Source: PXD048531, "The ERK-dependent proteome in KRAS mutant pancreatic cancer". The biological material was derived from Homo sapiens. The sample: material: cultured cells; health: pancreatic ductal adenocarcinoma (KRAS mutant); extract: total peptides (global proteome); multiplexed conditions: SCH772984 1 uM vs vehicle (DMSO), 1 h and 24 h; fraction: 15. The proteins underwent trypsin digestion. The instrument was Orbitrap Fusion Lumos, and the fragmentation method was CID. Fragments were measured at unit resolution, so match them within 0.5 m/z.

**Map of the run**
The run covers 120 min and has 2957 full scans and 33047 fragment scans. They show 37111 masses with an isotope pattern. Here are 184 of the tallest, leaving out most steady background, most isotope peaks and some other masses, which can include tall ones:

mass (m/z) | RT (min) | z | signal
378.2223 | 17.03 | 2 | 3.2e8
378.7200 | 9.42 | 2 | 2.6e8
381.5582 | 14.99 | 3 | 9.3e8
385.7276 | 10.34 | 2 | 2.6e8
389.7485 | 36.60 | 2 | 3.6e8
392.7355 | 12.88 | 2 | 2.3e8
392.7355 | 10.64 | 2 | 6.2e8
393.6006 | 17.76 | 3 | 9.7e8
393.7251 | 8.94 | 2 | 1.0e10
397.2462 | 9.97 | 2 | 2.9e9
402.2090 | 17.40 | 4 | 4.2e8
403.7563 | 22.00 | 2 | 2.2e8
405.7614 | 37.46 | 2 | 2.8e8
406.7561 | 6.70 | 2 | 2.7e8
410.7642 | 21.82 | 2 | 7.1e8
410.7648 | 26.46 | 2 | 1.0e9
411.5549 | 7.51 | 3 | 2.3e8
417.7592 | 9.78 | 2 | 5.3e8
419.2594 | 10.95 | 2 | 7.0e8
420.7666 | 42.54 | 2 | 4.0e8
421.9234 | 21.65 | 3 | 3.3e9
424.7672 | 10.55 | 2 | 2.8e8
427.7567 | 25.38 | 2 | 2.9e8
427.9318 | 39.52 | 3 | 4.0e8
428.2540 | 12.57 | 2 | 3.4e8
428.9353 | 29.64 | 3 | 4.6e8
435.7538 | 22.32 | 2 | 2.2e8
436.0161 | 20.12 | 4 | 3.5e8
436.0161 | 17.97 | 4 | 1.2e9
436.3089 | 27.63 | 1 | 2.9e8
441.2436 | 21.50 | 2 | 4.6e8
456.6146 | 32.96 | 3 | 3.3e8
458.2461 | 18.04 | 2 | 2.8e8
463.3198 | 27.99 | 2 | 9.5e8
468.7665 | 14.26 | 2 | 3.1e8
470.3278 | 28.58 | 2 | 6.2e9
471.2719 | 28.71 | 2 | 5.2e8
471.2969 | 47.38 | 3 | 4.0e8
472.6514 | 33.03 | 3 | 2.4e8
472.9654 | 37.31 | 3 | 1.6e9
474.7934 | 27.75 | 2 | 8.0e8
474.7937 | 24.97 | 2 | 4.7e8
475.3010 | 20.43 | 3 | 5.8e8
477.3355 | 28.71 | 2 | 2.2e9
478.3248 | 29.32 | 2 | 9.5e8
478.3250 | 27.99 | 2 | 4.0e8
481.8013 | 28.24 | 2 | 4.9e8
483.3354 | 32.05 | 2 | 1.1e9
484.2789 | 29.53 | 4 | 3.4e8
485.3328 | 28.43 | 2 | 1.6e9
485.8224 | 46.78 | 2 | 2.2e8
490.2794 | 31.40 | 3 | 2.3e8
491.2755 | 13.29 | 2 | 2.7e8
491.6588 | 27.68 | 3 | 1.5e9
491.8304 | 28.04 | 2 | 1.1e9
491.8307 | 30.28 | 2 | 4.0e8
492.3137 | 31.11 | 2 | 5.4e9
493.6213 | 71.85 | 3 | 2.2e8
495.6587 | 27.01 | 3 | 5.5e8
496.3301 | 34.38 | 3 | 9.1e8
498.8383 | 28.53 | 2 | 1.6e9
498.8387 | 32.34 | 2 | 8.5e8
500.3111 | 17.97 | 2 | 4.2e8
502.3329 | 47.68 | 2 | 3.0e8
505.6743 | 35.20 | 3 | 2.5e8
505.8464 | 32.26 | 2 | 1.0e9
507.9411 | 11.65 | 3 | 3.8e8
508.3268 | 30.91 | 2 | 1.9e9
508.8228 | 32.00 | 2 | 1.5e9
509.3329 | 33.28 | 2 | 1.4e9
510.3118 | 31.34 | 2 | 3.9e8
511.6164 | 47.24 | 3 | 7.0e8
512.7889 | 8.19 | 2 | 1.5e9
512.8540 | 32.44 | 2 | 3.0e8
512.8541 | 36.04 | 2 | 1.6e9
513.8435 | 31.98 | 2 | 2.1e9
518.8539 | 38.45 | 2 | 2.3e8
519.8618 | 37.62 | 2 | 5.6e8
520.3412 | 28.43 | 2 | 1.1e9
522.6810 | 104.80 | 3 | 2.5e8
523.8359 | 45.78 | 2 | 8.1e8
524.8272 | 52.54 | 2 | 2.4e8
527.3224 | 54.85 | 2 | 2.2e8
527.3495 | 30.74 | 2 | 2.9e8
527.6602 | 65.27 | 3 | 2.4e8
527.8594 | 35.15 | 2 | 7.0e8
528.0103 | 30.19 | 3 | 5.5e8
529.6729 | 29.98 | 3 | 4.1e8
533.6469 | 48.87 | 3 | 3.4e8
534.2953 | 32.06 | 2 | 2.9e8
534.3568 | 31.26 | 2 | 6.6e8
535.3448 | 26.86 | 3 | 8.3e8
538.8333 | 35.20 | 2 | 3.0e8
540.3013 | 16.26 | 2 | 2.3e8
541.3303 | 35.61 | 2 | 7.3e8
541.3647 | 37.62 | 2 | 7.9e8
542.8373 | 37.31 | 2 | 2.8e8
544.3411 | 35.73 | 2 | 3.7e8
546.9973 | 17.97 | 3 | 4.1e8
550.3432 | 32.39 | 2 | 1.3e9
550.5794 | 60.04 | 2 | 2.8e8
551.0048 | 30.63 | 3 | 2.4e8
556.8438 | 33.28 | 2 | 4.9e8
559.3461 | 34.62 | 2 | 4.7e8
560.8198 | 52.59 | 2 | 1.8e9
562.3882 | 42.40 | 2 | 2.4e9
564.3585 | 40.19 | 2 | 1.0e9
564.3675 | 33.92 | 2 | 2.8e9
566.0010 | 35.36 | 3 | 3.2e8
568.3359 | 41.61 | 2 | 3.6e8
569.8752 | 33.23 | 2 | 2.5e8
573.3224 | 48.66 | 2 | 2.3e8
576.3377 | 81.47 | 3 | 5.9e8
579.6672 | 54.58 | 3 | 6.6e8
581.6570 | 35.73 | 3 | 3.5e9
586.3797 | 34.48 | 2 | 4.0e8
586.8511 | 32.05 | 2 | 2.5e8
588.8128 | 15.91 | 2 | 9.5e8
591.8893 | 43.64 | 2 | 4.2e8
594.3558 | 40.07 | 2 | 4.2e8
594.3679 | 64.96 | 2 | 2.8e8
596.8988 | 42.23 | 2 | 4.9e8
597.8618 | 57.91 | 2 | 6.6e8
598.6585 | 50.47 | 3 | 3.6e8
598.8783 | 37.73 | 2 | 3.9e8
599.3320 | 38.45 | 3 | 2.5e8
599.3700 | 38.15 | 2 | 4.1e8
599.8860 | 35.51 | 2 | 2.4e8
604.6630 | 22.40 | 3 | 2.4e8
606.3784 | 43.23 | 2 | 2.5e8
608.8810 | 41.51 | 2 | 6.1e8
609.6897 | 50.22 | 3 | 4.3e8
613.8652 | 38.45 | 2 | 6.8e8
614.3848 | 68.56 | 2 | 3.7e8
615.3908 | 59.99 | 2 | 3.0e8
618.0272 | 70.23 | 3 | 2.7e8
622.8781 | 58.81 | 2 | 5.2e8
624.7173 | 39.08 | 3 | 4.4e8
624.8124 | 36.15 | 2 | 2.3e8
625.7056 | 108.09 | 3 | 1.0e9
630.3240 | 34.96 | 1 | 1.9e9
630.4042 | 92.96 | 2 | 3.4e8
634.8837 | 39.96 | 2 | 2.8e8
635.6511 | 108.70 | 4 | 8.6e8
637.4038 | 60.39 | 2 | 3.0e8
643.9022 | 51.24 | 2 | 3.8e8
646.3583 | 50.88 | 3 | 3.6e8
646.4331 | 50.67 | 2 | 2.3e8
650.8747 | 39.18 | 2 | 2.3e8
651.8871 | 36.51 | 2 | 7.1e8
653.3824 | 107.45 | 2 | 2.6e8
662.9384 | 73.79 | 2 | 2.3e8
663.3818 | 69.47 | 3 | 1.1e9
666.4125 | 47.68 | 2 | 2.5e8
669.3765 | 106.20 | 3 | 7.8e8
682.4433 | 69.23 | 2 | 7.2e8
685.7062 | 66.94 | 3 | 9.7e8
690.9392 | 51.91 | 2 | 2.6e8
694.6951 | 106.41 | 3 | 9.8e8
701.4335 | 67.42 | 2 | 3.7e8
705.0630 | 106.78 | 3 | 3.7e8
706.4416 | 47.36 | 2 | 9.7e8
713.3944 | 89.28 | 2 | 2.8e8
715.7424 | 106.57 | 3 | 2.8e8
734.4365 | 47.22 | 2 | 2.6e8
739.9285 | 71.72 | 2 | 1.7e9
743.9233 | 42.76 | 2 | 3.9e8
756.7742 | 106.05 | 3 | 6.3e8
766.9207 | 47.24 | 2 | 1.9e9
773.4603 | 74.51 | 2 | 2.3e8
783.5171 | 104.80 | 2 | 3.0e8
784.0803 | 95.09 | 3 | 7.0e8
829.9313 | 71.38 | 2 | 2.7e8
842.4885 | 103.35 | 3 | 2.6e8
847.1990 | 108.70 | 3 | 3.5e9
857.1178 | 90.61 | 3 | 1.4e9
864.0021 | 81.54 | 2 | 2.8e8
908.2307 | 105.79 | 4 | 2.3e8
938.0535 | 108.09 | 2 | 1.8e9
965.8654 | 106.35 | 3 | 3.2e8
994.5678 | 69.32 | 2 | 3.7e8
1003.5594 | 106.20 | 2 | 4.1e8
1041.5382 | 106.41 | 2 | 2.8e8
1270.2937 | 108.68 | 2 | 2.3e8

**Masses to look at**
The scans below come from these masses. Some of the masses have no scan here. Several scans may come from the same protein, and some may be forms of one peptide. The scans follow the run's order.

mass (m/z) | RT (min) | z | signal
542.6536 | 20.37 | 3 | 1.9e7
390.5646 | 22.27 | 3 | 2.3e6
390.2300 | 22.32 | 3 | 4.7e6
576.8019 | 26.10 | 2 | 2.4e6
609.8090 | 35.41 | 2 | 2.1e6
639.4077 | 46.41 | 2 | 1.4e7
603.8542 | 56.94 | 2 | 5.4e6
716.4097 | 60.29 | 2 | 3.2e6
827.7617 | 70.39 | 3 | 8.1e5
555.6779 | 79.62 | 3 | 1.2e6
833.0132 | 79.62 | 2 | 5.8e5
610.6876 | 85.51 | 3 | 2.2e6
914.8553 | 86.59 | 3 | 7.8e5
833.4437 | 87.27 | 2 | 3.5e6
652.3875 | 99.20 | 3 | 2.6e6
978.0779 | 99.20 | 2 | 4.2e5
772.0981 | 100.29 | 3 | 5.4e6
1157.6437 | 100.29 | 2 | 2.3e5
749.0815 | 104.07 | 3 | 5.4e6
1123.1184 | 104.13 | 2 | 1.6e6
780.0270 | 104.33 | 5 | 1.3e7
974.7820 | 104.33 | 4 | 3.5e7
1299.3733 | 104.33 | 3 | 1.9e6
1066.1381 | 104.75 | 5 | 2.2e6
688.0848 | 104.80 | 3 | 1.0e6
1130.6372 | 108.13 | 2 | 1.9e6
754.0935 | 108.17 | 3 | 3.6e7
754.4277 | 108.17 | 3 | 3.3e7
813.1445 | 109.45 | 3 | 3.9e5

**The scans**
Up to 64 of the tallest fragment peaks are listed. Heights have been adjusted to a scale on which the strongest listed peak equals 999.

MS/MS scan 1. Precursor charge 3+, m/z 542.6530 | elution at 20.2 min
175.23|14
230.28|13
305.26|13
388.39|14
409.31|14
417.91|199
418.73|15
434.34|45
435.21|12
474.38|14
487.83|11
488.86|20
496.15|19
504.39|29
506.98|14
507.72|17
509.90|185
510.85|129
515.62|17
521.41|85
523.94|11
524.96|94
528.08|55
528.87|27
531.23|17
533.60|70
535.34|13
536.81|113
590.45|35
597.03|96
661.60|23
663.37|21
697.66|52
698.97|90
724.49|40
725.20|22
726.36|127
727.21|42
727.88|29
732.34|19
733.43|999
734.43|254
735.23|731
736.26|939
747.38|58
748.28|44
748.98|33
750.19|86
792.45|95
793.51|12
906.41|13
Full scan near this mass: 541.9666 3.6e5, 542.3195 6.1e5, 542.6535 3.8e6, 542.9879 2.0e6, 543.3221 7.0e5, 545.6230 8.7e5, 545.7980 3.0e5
Rank 1: (+304.21)-ETQENIK(+304.21)R
Probability correct: 0.90
Also possible: none found
Source protein: Thimet oligopeptidase (THOP1, P52888)
Annotated peaks: y4 2+ at 417.91; y7 2+ at 597.03; b1 at 434.34; b3 at 663.37; b4 at 792.45; b7 2+ at 726.36; y2-NH3 at 590.45; prec-H2O 3+ at 536.81; b1 13C at 435.21; b4 13C at 793.51

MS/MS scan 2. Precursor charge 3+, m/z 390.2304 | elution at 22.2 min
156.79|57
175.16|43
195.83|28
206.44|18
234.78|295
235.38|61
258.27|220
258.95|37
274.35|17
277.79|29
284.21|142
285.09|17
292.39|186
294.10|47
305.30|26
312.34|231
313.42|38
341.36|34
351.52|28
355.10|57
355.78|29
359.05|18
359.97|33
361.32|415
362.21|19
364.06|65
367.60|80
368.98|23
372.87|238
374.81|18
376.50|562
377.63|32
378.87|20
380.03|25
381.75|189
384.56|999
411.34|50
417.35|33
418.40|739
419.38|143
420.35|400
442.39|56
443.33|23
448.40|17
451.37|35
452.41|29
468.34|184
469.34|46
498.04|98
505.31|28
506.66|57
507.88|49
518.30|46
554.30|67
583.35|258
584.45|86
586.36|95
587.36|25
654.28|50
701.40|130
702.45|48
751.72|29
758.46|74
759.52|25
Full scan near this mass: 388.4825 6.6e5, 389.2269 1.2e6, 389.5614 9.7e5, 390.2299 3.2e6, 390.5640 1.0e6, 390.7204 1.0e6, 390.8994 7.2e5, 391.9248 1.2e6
Rank 1: (+304.21)-IPADGVHR
Probability correct: 0.99
Also possible: none found
Source protein: Histone-lysine N-methyltransferase 2A (KMT2A, Q03164)
Annotated peaks: y1 at 175.16; y2 at 312.34; y3 at 411.34; y4 at 468.34; y4 2+ at 234.78; y5 at 583.35; y5 2+ at 292.39; y6 at 654.28; y7 2+ at 376.50; b1 at 418.40; b2 2+ at 258.27; b3 at 586.36; b4 at 701.40; b5 at 758.46; b7 2+ at 498.04; b6-H2O 2+ at 420.35; prec-H2O 3+ at 384.56; b1 13C at 419.38; y4 13C at 469.34; y5 13C at 584.45; b3 13C at 587.36; b4 13C at 702.45; b5 13C at 759.52

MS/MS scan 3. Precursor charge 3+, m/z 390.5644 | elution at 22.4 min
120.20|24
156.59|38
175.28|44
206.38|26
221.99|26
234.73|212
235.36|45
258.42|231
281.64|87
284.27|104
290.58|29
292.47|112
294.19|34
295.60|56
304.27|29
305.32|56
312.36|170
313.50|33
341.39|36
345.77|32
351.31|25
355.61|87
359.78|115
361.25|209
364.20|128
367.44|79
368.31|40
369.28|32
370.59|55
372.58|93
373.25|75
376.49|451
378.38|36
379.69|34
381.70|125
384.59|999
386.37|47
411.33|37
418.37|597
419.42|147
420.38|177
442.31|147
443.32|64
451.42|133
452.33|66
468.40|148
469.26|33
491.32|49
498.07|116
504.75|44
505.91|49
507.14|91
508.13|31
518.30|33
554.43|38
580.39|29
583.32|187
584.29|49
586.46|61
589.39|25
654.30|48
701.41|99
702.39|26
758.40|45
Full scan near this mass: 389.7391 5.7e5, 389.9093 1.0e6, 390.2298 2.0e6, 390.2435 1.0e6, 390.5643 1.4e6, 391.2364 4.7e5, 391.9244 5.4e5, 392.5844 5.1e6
Rank 1: (+304.21)-IPADGVHR picked at isotope +1
Probability correct: 0.99
Also possible: none found
Source protein: Histone-lysine N-methyltransferase 2A (KMT2A, Q03164)
Annotated peaks: y1 at 175.28; y2 at 312.36; y3 at 411.33; y4 at 468.40; y4 2+ at 234.73; y5 at 583.32; y5 2+ at 292.47; y6 at 654.30; y7 2+ at 376.49; b1 at 418.37; b2 2+ at 258.42; b3 at 586.46; b4 at 701.41; b5 at 758.40; b7 2+ at 498.07; b6-H2O 2+ at 420.38; prec-H2O 3+ at 384.59; b1 13C at 419.42; y4 13C at 469.26; y5 13C at 584.29; b4 13C at 702.39

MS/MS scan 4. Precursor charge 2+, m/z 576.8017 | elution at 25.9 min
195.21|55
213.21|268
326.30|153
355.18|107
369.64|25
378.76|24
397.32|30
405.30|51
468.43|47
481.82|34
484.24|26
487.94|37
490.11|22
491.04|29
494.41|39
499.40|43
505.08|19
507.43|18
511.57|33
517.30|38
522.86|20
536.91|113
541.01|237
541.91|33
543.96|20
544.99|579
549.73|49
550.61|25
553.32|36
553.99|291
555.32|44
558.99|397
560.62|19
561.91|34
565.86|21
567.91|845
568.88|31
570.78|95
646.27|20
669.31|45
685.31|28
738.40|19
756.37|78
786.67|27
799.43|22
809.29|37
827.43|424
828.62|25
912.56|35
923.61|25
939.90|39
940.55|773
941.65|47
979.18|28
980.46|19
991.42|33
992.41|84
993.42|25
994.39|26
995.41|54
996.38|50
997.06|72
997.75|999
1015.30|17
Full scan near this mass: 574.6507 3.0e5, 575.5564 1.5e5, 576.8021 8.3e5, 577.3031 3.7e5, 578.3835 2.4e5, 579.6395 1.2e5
Rank 1: (+304.21)-YSNSALGH
Probability correct: 0.99
Also possible: none found
Source protein: Reticulon-4 (RTN4, Q9NQC3)
Annotated peaks: y2 at 213.21; y3 at 326.30; y4 at 397.32; y5 at 484.24; y7 at 685.31; b1 at 468.43; b2 at 555.32; b3 at 669.31; b4 at 756.37; b5 at 827.43; b6 at 940.55; b7 at 997.75; y2-H2O at 195.21; b4-H2O at 738.40; b5-H2O at 809.29; b6-NH3 at 923.61; a6 at 912.56; prec-H2O 2+ at 567.91; b5 13C at 828.62; b6 13C at 941.65

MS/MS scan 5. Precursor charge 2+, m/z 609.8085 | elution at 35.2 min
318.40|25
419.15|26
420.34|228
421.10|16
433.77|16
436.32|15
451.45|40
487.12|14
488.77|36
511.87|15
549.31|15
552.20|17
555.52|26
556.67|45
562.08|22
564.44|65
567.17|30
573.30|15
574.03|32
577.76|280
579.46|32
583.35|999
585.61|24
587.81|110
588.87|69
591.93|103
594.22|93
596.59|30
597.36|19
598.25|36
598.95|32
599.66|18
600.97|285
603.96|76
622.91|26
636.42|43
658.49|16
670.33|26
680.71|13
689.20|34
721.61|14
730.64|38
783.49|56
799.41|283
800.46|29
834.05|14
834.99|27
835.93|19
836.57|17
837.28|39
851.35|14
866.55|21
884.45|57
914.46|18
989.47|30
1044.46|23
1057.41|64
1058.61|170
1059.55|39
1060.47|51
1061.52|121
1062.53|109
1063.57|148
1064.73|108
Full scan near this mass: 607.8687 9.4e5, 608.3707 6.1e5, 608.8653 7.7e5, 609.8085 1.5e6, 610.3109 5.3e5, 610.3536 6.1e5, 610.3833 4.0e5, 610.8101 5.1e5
Rank 1: (+304.21)-DYSLTC(+57.02)R
Probability correct: 0.98
Also possible: none found
Source protein: Protein phosphatase 1 regulatory subunit 3D (PPP1R3D, O95685)
Annotated peaks: y5 at 636.42; y6 at 799.41; b1 at 420.34; b2 at 583.35; b3 at 670.33; b4 at 783.49; b5 at 884.45; b6 at 1044.46; y3-NH3 at 419.15; b5-H2O at 866.55; prec-H2O 2+ at 600.97; y6 13C at 800.46

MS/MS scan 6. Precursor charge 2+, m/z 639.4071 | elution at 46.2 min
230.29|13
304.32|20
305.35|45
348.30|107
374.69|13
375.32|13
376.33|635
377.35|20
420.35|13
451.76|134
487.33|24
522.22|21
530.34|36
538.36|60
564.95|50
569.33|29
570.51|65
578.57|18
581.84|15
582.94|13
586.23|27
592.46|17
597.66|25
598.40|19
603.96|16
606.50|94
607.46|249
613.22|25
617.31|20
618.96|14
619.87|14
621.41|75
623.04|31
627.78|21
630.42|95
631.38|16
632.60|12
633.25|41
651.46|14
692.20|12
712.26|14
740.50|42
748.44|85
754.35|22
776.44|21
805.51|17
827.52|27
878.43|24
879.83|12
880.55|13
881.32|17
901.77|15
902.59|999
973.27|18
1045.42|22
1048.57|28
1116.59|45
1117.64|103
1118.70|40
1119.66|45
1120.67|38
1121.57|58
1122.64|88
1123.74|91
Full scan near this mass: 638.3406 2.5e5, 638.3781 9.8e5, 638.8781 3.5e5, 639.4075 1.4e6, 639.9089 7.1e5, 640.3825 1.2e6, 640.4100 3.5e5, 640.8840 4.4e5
Rank 1: (+304.21)-APGPLSK(+304.21)
Probability correct: 0.98
Also possible: none found
Source protein: Transcription intermediary factor 1-beta (TRIM28, Q13263)
Annotated peaks: y2 at 538.36; y3 at 651.46; y4 at 748.44; y6 at 902.59; y6 2+ at 451.76; b1 at 376.33; b3 at 530.34; b5 at 740.50; b6 at 827.52; a1 at 348.30; prec-H2O 2+ at 630.42; b1 13C at 377.35

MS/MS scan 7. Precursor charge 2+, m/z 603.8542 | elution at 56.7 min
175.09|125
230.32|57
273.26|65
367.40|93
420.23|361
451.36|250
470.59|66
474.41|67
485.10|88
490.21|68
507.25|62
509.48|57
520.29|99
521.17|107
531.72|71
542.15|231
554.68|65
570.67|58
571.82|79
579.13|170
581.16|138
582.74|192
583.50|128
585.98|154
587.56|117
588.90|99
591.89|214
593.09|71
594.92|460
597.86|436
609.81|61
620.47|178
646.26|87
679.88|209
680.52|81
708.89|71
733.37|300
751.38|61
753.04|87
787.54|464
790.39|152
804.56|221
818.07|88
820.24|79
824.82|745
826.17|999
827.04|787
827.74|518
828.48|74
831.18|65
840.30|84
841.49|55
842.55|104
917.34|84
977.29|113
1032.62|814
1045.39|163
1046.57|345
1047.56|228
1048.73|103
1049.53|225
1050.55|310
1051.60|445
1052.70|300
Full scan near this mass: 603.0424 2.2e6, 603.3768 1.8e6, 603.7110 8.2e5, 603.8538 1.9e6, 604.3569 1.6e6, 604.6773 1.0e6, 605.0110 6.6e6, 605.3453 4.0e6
Rank 1: (+304.21)-DSLIAIDR
Probability correct: 0.99
Also possible: none found
Source protein: DNA-directed RNA polymerase I subunit RPA1 (POLR1A, O95602)
Annotated peaks: y1 at 175.09; y4 at 474.41; y7 at 787.54; b1 at 420.23; b2 at 507.25; b3 at 620.47; b4 at 733.37; b5 at 804.56; b7 at 1032.62; y2-NH3 at 273.26; prec-H2O 2+ at 594.92

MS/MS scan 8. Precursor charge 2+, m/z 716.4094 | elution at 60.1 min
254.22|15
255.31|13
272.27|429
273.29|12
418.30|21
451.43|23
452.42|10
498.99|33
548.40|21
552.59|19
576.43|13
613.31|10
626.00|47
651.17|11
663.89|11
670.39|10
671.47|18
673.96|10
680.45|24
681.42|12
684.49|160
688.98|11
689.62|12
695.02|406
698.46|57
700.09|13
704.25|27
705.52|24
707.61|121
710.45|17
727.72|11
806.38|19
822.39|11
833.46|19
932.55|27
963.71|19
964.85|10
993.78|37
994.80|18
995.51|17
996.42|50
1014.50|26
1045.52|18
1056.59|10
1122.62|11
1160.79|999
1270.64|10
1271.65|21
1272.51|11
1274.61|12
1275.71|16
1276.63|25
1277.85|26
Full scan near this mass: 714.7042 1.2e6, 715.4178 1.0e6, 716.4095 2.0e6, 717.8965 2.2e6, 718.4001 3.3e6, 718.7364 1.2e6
Rank 1: (+304.21)-ATVEQVLDPR
Probability correct: 0.99
Also possible: none found
Source protein: Serine/threonine-protein kinase RIO1 (RIOK1, Q9BRS2)
Annotated peaks: y2 at 272.27; b4 at 705.52; b6 at 932.55; b8 at 1160.79; a3 at 548.40; prec-H2O 2+ at 707.61

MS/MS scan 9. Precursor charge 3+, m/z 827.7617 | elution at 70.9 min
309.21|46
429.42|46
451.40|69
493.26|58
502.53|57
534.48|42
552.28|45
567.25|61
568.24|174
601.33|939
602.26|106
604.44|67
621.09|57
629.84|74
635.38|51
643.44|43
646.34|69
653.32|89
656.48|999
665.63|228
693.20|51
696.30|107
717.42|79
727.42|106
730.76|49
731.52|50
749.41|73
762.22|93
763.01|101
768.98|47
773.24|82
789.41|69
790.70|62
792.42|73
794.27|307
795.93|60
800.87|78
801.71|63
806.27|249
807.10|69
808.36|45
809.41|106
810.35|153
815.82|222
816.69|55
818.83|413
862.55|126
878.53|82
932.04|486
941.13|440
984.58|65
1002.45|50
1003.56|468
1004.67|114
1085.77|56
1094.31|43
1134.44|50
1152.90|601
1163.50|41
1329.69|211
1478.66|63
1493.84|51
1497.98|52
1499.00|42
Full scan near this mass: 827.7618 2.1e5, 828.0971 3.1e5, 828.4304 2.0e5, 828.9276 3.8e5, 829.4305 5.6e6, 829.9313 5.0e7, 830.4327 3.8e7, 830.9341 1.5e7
Rank 1: (+304.21)-GAAAAATGQPGTAPAGTPGAPPLAGM(+15.99)
Probability correct: 0.85
Also possible: none found
Source protein: Transcription intermediary factor 1-beta (TRIM28, Q13263)
Annotated peaks: y6 at 601.33; y11 at 984.58; y17 at 1478.66; b5 at 646.34; b6 at 717.42; b9 at 1003.56; b13 at 1329.69; b13 2+ at 665.63; b15 2+ at 749.41; b20 2+ at 941.13; y9-H2O at 808.36; y9-NH3 at 809.41; b13-H2O 2+ at 656.48; b16-H2O 2+ at 768.98; b20-H2O 2+ at 932.04; b23-H2O 2+ at 1085.77; y6 13C at 602.26; b9 13C at 1004.67

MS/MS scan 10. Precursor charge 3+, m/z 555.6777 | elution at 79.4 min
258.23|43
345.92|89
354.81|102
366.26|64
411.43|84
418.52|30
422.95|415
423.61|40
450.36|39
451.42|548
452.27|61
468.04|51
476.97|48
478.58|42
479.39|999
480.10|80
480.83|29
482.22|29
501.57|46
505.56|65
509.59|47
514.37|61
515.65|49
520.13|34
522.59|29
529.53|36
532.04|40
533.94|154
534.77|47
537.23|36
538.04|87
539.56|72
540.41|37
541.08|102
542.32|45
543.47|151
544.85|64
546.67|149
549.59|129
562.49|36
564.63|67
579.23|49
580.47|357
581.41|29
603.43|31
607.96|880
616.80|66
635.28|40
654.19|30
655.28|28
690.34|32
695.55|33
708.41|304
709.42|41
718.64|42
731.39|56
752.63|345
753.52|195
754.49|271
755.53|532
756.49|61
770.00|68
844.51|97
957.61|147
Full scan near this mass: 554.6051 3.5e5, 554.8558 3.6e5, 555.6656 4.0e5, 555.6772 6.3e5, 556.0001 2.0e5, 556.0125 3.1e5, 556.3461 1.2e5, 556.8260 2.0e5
Rank 1: (+304.21)-NAIQLLQEK(+304.21)
Probability correct: 0.99
Also possible: none found
Source protein: CST complex subunit STN1 (STN1, Q9H668)
Annotated peaks: y1 at 451.42; y2 at 580.47; y3 at 708.41; y3 2+ at 354.81; y4 2+ at 411.43; b3 at 603.43; b4 at 731.39; b4 2+ at 366.26; b5 at 844.51; b5 2+ at 422.95; b6 at 957.61; b6 2+ at 479.39; b7 2+ at 543.47; b8 2+ at 607.96; prec-H2O 3+ at 549.59; y1 13C at 452.27; y2 13C at 581.41; y3 13C at 709.42

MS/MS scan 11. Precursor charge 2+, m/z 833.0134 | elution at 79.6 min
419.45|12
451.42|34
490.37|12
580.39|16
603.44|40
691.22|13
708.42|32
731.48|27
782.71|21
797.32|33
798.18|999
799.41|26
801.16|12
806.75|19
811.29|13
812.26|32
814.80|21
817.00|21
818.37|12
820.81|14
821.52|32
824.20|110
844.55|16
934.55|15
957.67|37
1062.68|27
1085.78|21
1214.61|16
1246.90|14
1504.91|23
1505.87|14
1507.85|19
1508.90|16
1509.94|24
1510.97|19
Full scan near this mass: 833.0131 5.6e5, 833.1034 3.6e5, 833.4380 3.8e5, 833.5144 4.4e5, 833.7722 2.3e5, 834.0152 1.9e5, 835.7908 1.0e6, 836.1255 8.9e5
Same neutral mass as scan 10, in a different charge state and at about the same time. The peaks in common include scan 10's b3, b4, b5, b6, y1, y2 and y3.
Rank 1: (+304.21)-NAIQLLQEK(+304.21)
Probability correct: 0.99
Also possible: none found
Source protein: CST complex subunit STN1 (STN1, Q9H668)
Annotated peaks: y1 at 451.42; y2 at 580.39; y3 at 708.42; y4 at 821.52; y6 at 1062.68; b2 at 490.37; b3 at 603.44; b4 at 731.48; b5 at 844.55; b6 at 957.67; b7 at 1085.78; prec-H2O 2+ at 824.20

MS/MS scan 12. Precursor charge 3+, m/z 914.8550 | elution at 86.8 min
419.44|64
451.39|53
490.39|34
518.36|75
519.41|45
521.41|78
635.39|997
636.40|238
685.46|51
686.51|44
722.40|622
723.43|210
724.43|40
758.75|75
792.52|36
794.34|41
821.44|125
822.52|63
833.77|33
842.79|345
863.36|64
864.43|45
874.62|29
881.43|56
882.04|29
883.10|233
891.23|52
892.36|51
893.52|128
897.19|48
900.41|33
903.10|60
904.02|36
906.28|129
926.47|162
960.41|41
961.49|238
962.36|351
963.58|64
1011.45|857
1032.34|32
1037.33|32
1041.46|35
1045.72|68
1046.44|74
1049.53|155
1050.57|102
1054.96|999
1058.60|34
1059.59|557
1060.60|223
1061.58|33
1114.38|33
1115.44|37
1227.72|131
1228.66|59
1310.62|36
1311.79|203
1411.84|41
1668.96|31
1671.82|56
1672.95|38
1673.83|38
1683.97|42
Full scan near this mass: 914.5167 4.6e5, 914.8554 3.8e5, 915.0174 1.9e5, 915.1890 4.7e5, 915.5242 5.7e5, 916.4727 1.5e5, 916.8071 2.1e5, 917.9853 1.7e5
Rank 1: (+304.21)-PSPVSSTVPAPSPLSAAAVSPSK(+304.21)
Probability correct: 0.99
Also possible: none found
Source protein: Reticulon-4 (RTN4, Q9NQC3)
Annotated peaks: y1 at 451.39; y3 at 635.39; y4 at 722.40; y5 at 821.44; y15 at 1683.97; y15 2+ at 842.79; b4 at 685.46; b7 at 960.41; b8 at 1059.59; b10 at 1227.72; b12 at 1411.84; b17 2+ at 926.47; b18 2+ at 961.49; b19 2+ at 1011.45; b20 2+ at 1054.96; y16-H2O 2+ at 883.10; b16-H2O 2+ at 881.43; b20-H2O 2+ at 1045.72; y3 13C at 636.40; y4 13C at 723.43; y5 13C at 822.52; b8 13C at 1060.60; b10 13C at 1228.66

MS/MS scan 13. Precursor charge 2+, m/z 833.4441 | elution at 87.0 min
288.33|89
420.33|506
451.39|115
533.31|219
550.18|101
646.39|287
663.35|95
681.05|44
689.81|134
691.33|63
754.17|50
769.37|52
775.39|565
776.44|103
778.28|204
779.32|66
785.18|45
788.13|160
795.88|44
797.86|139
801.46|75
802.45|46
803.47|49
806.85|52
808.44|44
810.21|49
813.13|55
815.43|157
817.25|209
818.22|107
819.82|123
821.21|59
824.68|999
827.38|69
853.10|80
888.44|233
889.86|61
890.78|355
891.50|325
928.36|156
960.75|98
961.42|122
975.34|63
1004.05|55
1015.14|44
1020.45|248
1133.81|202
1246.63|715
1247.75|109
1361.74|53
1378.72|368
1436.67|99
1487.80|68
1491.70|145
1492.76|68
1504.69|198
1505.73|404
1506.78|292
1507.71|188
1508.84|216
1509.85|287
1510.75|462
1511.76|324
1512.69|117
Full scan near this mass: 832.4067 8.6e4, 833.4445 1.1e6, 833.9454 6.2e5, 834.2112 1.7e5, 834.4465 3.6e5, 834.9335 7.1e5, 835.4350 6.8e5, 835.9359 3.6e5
Rank 1: (+304.21)-DLLELSC(+57.02)NELR
Probability correct: 0.99
Also possible: none found
Source protein: Cytospin-B (SPECC1, Q5M775)
Annotated peaks: y2 at 288.33; y5 at 691.33; y6 at 778.28; y7 at 891.50; y8 at 1020.45; y10 at 1246.63; b1 at 420.33; b2 at 533.31; b3 at 646.39; b4 at 775.39; b5 at 888.44; b6 at 975.34; b9 at 1378.72; b10 at 1491.70; b9-NH3 at 1361.74; prec-H2O 2+ at 824.68; b4 13C at 776.44; y6 13C at 779.32; y10 13C at 1247.75; b10 13C at 1492.76

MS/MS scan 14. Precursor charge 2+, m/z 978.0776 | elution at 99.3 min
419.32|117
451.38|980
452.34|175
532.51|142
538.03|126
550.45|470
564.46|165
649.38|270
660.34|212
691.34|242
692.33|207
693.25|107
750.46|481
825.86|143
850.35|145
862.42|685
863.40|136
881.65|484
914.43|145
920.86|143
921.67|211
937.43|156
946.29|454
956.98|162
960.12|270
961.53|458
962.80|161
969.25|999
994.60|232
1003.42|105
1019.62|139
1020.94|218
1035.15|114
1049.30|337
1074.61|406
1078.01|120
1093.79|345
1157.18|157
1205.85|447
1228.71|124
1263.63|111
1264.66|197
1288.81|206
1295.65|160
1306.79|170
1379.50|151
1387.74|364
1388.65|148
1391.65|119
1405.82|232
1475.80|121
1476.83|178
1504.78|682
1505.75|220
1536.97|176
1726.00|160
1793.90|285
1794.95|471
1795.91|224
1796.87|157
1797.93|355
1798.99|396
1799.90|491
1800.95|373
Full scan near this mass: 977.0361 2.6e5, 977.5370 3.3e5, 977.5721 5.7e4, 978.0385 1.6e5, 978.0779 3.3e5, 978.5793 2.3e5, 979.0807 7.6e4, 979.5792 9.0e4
Rank 1: (+304.21)-NLQSDVLMTVVK(+304.21)
Probability correct: 0.99
Also possible: none found
Source protein: ATP-dependent DNA/RNA helicase DHX36 (DHX36, Q9H2U1)
Annotated peaks: y1 at 451.38; y2 at 550.45; y3 at 649.38; y4 at 750.46; y5 at 881.65; y6 at 994.60; y7 at 1093.79; y9 at 1295.65; y11 at 1536.97; b1 at 419.32; b3 at 660.34; b5 at 862.42; b6 at 961.53; b7 at 1074.61; b8 at 1205.85; b9 at 1306.79; b10 at 1405.82; b11 at 1504.78; b9-H2O at 1288.81; b10-H2O at 1387.74; a11 at 1476.83; b2 or y2-H2O at 532.51; prec-H2O 2+ at 969.25; y1 13C at 452.34; b5 13C at 863.40; b10-H2O 13C at 1388.65; b11 13C at 1505.75

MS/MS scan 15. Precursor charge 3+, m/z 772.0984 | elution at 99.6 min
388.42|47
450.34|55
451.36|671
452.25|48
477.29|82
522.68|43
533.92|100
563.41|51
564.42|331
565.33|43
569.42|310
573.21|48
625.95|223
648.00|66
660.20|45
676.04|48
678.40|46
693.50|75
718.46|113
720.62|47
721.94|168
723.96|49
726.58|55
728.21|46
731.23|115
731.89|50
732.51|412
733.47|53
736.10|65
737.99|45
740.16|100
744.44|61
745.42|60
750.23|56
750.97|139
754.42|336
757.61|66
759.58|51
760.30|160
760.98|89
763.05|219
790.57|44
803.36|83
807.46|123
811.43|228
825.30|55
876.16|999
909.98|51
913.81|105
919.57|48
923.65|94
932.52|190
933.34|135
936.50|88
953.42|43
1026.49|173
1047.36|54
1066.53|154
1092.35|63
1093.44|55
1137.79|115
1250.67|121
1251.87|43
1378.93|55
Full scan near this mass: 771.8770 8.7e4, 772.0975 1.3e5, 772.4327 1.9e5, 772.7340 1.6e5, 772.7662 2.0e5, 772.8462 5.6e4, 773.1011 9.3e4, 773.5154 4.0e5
Rank 1: (+304.21)-EYENIIALQENELK(+304.21)
Probability correct: 0.99
Also possible: none found
Source protein: Nucleobindin-2 (NUCB2, P80303)
Annotated peaks: y1 at 451.36; y2 at 564.42; y3 at 693.50; y4 at 807.46; y5 at 936.50; y10 2+ at 737.99; b5 at 953.42; b5 2+ at 477.29; b6 at 1066.53; b6 2+ at 533.92; b8 at 1250.67; b8 2+ at 625.95; b10 2+ at 754.42; b11 2+ at 811.43; b12 2+ at 876.16; y5-NH3 at 919.57; b13-H2O 2+ at 923.65; b7 2+ or a2 at 569.42; y1 13C at 452.25; y2 13C at 565.33; b8 13C at 1251.87

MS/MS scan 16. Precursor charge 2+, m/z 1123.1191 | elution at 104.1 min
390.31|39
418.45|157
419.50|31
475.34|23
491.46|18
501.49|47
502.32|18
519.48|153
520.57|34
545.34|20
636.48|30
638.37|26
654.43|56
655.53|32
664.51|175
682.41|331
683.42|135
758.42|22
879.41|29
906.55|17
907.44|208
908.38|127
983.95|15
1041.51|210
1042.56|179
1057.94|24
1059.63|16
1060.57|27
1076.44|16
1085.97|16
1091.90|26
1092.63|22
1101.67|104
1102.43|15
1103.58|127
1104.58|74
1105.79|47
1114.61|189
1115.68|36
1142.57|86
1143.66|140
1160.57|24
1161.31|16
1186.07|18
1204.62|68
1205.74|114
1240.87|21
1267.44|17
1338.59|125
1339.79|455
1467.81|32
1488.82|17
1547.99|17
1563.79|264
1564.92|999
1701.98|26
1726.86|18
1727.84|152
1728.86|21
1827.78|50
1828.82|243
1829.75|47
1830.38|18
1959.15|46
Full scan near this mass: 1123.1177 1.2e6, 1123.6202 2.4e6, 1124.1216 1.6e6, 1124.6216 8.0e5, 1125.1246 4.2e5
Rank 1: (+304.21)-LTYPQPVTPWNVQELR
Probability correct: 0.99
Also possible: none found
Source protein: DNA-directed RNA polymerase I subunit RPA1 (POLR1A, O95602)
Annotated peaks: y4 at 545.34; y6 at 758.42; y8 at 1041.51; y9 at 1142.57; y11 at 1338.59; y13 at 1563.79; y14 at 1726.86; y15 at 1827.78; b2 at 519.48; b3 at 682.41; b5 at 907.44; b7 at 1103.58; b8 at 1204.62; b13 at 1828.82; a1 at 390.31; a3 at 654.43; a5 at 879.41; b2 13C at 520.57; b3 13C at 683.42; b5 13C at 908.38; b7 13C at 1104.58; b13 13C at 1829.75

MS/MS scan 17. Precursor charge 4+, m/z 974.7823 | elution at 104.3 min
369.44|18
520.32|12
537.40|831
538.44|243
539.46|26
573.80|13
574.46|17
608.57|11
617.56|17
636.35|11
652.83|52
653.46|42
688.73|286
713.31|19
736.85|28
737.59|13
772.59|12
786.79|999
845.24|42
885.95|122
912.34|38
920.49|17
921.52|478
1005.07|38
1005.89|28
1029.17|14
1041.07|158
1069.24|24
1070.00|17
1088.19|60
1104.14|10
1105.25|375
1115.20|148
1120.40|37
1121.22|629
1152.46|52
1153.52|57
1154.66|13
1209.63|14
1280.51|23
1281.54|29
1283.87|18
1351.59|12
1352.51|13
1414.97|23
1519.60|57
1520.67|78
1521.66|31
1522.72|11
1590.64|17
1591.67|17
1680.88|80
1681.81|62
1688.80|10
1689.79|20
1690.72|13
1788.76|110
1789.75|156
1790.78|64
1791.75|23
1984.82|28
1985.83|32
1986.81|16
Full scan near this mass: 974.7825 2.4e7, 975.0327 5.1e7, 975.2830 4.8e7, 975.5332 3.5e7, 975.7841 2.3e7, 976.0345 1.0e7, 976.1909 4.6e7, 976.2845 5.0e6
Rank 1: (+304.21)-K(+304.21)PAAGLSAAPVPTAPAAGAPLM(+15.99)DFGNDFVPPAPR
Probability correct: 0.99
Also possible: none found
Source protein: Reticulon-4 (RTN4, Q9NQC3)
Annotated peaks: y5 at 537.40; y15 2+ at 845.24; b8 2+ at 652.83; b9 2+ at 688.73; b11 2+ at 786.79; b13 2+ at 885.95; b14 2+ at 921.52; b16 2+ at 1005.07; b17 2+ at 1041.07; b18 2+ at 1069.24; b20 2+ at 1153.52; b29 2+ at 1680.88; y5 13C at 538.44

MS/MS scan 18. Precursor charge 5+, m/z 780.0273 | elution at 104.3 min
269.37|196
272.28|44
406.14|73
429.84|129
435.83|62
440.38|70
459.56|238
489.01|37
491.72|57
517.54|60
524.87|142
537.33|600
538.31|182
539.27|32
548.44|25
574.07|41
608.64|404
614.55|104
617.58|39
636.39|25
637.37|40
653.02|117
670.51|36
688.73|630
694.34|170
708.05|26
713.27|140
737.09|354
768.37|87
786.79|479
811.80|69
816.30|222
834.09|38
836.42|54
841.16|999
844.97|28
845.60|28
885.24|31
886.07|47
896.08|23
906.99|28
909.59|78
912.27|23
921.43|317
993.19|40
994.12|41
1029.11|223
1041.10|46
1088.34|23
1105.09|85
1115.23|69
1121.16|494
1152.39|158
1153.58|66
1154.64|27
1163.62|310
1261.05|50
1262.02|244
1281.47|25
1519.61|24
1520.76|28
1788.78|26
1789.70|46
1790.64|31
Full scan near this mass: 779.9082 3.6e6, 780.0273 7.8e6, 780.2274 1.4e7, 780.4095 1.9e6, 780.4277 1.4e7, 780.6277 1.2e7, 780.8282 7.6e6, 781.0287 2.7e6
Same neutral mass as scan 17, at another charge and at about the same time. Recurring here: scan 17's b8 2+, b9 2+, b11 2+, b14 2+, y5 and y15 2+.
Rank 1: (+304.21)-K(+304.21)PAAGLSAAPVPTAPAAGAPLM(+15.99)DFGNDFVPPAPR
Probability correct: 0.99
Also possible: none found
Source protein: Reticulon-4 (RTN4, Q9NQC3)
Annotated peaks: y2 at 272.28; y4 at 440.38; y5 at 537.33; y5 2+ at 269.37; y6 at 636.39; y15 2+ at 844.97; y25 2+ at 1261.05; b4 2+ at 489.01; b5 2+ at 517.54; b6 2+ at 574.07; b7 2+ at 617.58; b8 2+ at 653.02; b9 2+ at 688.73; b10 2+ at 737.09; b11 2+ at 786.79; b14 2+ at 921.43; b19 2+ at 1105.09; y11 2+ or b7-H2O 2+ at 608.64; y5 13C at 538.31

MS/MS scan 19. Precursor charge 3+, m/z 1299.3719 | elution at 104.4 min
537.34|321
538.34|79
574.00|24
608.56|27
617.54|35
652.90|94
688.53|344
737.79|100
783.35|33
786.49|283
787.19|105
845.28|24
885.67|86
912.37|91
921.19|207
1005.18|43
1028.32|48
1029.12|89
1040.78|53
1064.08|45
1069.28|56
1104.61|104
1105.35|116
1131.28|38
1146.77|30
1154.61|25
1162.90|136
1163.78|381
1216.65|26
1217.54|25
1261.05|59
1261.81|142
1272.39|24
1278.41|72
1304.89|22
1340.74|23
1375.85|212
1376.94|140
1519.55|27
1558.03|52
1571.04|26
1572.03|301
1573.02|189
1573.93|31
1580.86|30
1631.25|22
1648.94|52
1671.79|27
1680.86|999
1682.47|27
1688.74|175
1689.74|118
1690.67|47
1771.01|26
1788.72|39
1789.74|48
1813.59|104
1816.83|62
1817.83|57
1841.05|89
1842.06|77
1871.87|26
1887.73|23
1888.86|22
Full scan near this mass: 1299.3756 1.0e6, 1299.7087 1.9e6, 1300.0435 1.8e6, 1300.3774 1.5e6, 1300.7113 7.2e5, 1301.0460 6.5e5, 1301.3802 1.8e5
The same neutral mass as scan 17, in a different charge state and at about the same time. The peaks in common include that scan's b11 2+, b13 2+, b14 2+, b16 2+, b17 2+, b18 2+, b29 2+ and y5.
Rank 1: (+304.21)-K(+304.21)PAAGLSAAPVPTAPAAGAPLM(+15.99)DFGNDFVPPAPR
Probability correct: 0.90
Also possible: none found
Source protein: Reticulon-4 (RTN4, Q9NQC3)
Annotated peaks: y5 at 537.34; y7 at 783.35; y11 at 1216.65; y15 at 1688.74; y17 at 1816.83; y18 at 1887.73; y21 2+ at 1064.08; y23 2+ at 1162.90; y25 2+ at 1261.05; b6 at 1146.77; b6 2+ at 574.00; b7 2+ at 617.54; b8 at 1304.89; b8 2+ at 652.90; b9 2+ at 688.53; b11 at 1572.03; b11 2+ at 786.49; b13 2+ at 885.67; b14 at 1841.05; b14 2+ at 921.19; b16 2+ at 1005.18; b17 2+ at 1040.78; b18 2+ at 1069.28; b19 2+ at 1104.61; b23 2+ at 1340.74; b29 2+ at 1680.86; b9 or y28 2+ at 1375.85; y5 13C at 538.34; y11 13C at 1217.54; b11 13C at 1573.02; y15 13C at 1689.74; y17 13C at 1817.83; b14 13C at 1842.06; y18 13C at 1888.86

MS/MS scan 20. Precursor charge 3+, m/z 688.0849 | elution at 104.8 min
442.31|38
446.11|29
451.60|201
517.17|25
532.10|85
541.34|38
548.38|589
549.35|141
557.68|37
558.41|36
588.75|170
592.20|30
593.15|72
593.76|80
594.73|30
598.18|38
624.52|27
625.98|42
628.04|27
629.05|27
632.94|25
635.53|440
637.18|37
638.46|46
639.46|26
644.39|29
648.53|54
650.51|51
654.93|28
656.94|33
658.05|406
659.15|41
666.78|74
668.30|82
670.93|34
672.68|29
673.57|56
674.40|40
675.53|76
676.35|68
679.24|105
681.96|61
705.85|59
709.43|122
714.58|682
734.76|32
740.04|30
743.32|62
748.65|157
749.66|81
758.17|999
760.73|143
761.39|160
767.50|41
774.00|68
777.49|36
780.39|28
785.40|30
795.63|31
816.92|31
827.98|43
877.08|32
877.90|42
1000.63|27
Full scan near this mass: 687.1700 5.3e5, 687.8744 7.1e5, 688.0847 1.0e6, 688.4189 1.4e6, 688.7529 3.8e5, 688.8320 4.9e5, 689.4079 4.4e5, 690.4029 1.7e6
Rank 1: (+304.21)-LILDQLGGAEISPK(+304.21)
Probability correct: 0.99
Also possible: none found
Source protein: Lysosomal-trafficking regulator (LYST, Q99698)
Annotated peaks: y1 at 451.60; y2 at 548.38; y3 at 635.53; y4 at 748.65; y8 2+ at 532.10; y9 2+ at 588.75; b10 2+ at 658.05; b11 2+ at 714.58; b12 2+ at 758.17; y2 13C at 549.35; y4 13C at 749.66

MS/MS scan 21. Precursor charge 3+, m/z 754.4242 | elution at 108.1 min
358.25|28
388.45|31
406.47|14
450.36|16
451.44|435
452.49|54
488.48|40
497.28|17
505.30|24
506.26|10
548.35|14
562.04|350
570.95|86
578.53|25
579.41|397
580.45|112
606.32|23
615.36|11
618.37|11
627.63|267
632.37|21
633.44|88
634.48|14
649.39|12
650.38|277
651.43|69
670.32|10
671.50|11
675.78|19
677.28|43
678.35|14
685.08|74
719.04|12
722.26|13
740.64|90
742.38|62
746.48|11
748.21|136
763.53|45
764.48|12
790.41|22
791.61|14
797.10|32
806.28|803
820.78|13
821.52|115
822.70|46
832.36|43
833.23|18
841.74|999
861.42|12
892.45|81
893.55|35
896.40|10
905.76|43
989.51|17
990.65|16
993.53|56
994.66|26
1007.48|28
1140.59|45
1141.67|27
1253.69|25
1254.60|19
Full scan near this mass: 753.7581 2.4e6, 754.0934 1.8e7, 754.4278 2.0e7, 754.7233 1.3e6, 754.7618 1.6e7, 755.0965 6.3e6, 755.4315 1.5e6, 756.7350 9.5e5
Rank 1: (+304.21)-TSQTVATFLDELAQK(+304.21) picked at isotope +1
Probability correct: 0.75
Also possible: (+304.21)-TSQ(+0.98)TVATFLDELAQK(+304.21) - 0.05
Source protein: Thimet oligopeptidase (THOP1, P52888), if the peptide is right
Annotated peaks (top candidate): y1 at 451.44; y2 at 579.41; y3 at 650.38; y4 at 763.53; y6 at 1007.48; b5 at 821.52; b7 at 993.53; b8 at 1140.59; b8 2+ at 570.95; b9 at 1253.69; b9 2+ at 627.63; b12 2+ at 806.28; b13 2+ at 841.74; b14 2+ at 905.76; y3-H2O at 632.37; y3-NH3 at 633.44; b7-H2O 2+ at 488.48; b8-H2O 2+ at 562.04; b11-H2O 2+ at 740.64; b12-H2O 2+ at 797.10; y5 or b6 at 892.45; prec-H2O 3+ at 748.21; y1 13C at 452.49; y2 13C at 580.45; y3-NH3 13C at 634.48; y3 13C at 651.43; y4 13C at 764.48; b5 13C at 822.70; b7 13C at 994.66; b8 13C at 1141.67; b9 13C at 1254.60

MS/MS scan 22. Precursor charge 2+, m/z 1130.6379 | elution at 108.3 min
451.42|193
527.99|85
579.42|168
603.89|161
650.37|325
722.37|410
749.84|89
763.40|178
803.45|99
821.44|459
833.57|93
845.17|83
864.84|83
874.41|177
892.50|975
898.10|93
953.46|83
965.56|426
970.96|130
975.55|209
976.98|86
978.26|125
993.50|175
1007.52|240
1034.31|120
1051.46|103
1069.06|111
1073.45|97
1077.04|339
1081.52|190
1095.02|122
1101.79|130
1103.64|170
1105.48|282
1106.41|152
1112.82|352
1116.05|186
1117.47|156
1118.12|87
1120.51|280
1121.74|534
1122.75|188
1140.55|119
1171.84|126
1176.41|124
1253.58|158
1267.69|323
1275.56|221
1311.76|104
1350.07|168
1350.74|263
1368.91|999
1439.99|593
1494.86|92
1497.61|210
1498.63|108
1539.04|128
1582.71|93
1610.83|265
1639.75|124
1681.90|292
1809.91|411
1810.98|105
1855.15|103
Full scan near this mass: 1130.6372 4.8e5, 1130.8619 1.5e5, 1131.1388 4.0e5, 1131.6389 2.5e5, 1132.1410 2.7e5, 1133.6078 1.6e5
Rank 1: (+304.21)-TSQTVATFLDELAQK(+304.21)
Probability correct: 0.99
Also possible: none found
Source protein: Thimet oligopeptidase (THOP1, P52888)
Annotated peaks: y1 at 451.42; y2 at 579.42; y3 at 650.37; y4 at 763.40; y6 at 1007.52; y7 at 1120.51; y8 at 1267.69; y9 at 1368.91; y10 at 1439.99; y12 at 1639.75; b4 at 722.37; b5 at 821.44; b7 at 993.50; b8 at 1140.55; b9 at 1253.58; b11 at 1497.61; b12 at 1610.83; b13 at 1681.90; b14 at 1809.91; y7-NH3 at 1103.64; b5-H2O at 803.45; b7-H2O at 975.55; a7 at 965.56; b6-H2O or y5-H2O at 874.41; y5 or b6 at 892.50; b10-H2O or y9-H2O at 1350.74; prec-H2O 2+ at 1121.74; b11 13C at 1498.63; b14 13C at 1810.98

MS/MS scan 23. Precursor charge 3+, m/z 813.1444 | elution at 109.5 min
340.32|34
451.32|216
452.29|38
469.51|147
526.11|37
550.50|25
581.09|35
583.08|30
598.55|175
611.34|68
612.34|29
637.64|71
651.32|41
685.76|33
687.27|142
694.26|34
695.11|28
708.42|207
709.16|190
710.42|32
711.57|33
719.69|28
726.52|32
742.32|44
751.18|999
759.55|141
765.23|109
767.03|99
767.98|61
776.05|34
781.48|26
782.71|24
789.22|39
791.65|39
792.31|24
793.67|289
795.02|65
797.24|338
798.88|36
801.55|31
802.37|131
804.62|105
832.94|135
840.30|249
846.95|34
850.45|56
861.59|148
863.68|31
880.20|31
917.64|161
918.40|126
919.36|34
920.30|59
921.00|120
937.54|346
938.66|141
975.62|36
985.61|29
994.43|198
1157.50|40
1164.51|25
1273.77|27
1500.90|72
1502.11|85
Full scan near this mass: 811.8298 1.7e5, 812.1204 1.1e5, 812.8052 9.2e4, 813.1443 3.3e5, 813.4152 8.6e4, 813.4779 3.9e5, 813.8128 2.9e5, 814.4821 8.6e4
Rank 1: (+304.21)-ELVLNTEGINLPELFK(+304.21)
Probability correct: 0.99
Also possible: none found
Source protein: DNA-directed RNA polymerase I subunit RPA1 (POLR1A, O95602)
Annotated peaks: y1 at 451.32; y2 at 598.55; y3 at 711.57; y5 at 937.54; y5 2+ at 469.51; y12 2+ at 840.30; b4 at 759.55; b8 2+ at 581.09; b9 at 1273.77; b9 2+ at 637.64; b11 at 1500.90; b11 2+ at 751.18; b14 2+ at 921.00; b15 2+ or y15-NH3 2+ at 994.43; y1 13C at 452.29; y5 13C at 938.66

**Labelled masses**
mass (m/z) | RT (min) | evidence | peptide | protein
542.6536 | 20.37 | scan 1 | (+304.21)-ETQENIK(+304.21)R | THOP1
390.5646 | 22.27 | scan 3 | (+304.21)-IPADGVHR picked at isotope +1 | KMT2A
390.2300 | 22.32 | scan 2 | (+304.21)-IPADGVHR | KMT2A
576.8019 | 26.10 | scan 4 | (+304.21)-YSNSALGH | RTN4
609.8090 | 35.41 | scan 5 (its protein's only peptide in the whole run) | (+304.21)-DYSLTC(+57.02)R | PPP1R3D (rests on one peptide)
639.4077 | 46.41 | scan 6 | (+304.21)-APGPLSK(+304.21) | TRIM28
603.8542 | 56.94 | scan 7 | (+304.21)-DSLIAIDR | POLR1A
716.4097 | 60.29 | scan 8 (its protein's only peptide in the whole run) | (+304.21)-ATVEQVLDPR | RIOK1 (rests on one peptide)
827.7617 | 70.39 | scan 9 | (+304.21)-GAAAAATGQPGTAPAGTPGAPPLAGM(+15.99) | TRIM28
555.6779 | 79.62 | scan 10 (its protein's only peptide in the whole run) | (+304.21)-NAIQLLQEK(+304.21) | STN1 (rests on one peptide)
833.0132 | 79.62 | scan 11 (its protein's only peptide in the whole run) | (+304.21)-NAIQLLQEK(+304.21) | STN1 (rests on one peptide)
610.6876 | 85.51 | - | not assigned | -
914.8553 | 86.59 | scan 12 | (+304.21)-PSPVSSTVPAPSPLSAAAVSPSK(+304.21) | RTN4
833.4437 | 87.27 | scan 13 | (+304.21)-DLLELSC(+57.02)NELR | SPECC1
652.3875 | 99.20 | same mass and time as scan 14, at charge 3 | (+304.21)-NLQSDVLMTVVK(+304.21) | DHX36
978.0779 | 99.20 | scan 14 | (+304.21)-NLQSDVLMTVVK(+304.21) | DHX36
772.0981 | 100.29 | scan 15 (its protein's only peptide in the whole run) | (+304.21)-EYENIIALQENELK(+304.21) | NUCB2 (rests on one peptide)
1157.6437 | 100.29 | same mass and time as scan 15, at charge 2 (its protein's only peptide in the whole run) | (+304.21)-EYENIIALQENELK(+304.21) | NUCB2 (rests on one peptide)
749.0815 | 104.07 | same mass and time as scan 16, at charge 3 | (+304.21)-LTYPQPVTPWNVQELR | POLR1A
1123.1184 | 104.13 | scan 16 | (+304.21)-LTYPQPVTPWNVQELR | POLR1A
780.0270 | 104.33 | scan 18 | (+304.21)-K(+304.21)PAAGLSAAPVPTAPAAGAPLM(+15.99)DFGNDFVPPAPR | RTN4
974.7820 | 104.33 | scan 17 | (+304.21)-K(+304.21)PAAGLSAAPVPTAPAAGAPLM(+15.99)DFGNDFVPPAPR | RTN4
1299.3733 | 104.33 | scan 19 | (+304.21)-K(+304.21)PAAGLSAAPVPTAPAAGAPLM(+15.99)DFGNDFVPPAPR | RTN4
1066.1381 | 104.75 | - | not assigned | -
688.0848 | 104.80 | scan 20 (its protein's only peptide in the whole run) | (+304.21)-LILDQLGGAEISPK(+304.21) | LYST (rests on one peptide)
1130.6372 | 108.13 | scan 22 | (+304.21)-TSQTVATFLDELAQK(+304.21) | THOP1
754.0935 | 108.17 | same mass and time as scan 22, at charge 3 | (+304.21)-TSQTVATFLDELAQK(+304.21) | THOP1
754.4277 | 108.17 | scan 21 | (+304.21)-TSQTVATFLDELAQK(+304.21) picked at isotope +1 (uncertain) | THOP1, if the peptide is right
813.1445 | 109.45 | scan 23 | (+304.21)-ELVLNTEGINLPELFK(+304.21) | POLR1A

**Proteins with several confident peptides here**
- Scans 1 and 22: 2 peptides of Thimet oligopeptidase (THOP1, P52888). These scans cover residues 159-166 and 287-301 of its 689 residues. Scan 21 may belong here too.
- Scans 4, 12, 17, 18 and 19: 3 peptides of Reticulon-4 (RTN4, Q9NQC3). These scans cover residues 58-91, 110-132 and 1091-1098 of its 1192 residues.
- Scans 6 and 9: 2 peptides of Transcription intermediary factor 1-beta (TRIM28, Q13263). These scans cover residues 428-434 and 525-550 of its 835 residues.
- Scans 7, 16 and 23: 3 peptides of DNA-directed RNA polymerase I subunit RPA1 (POLR1A, O95602). These scans cover residues 365-372, 466-481 and 1575-1590 of its 1720 residues.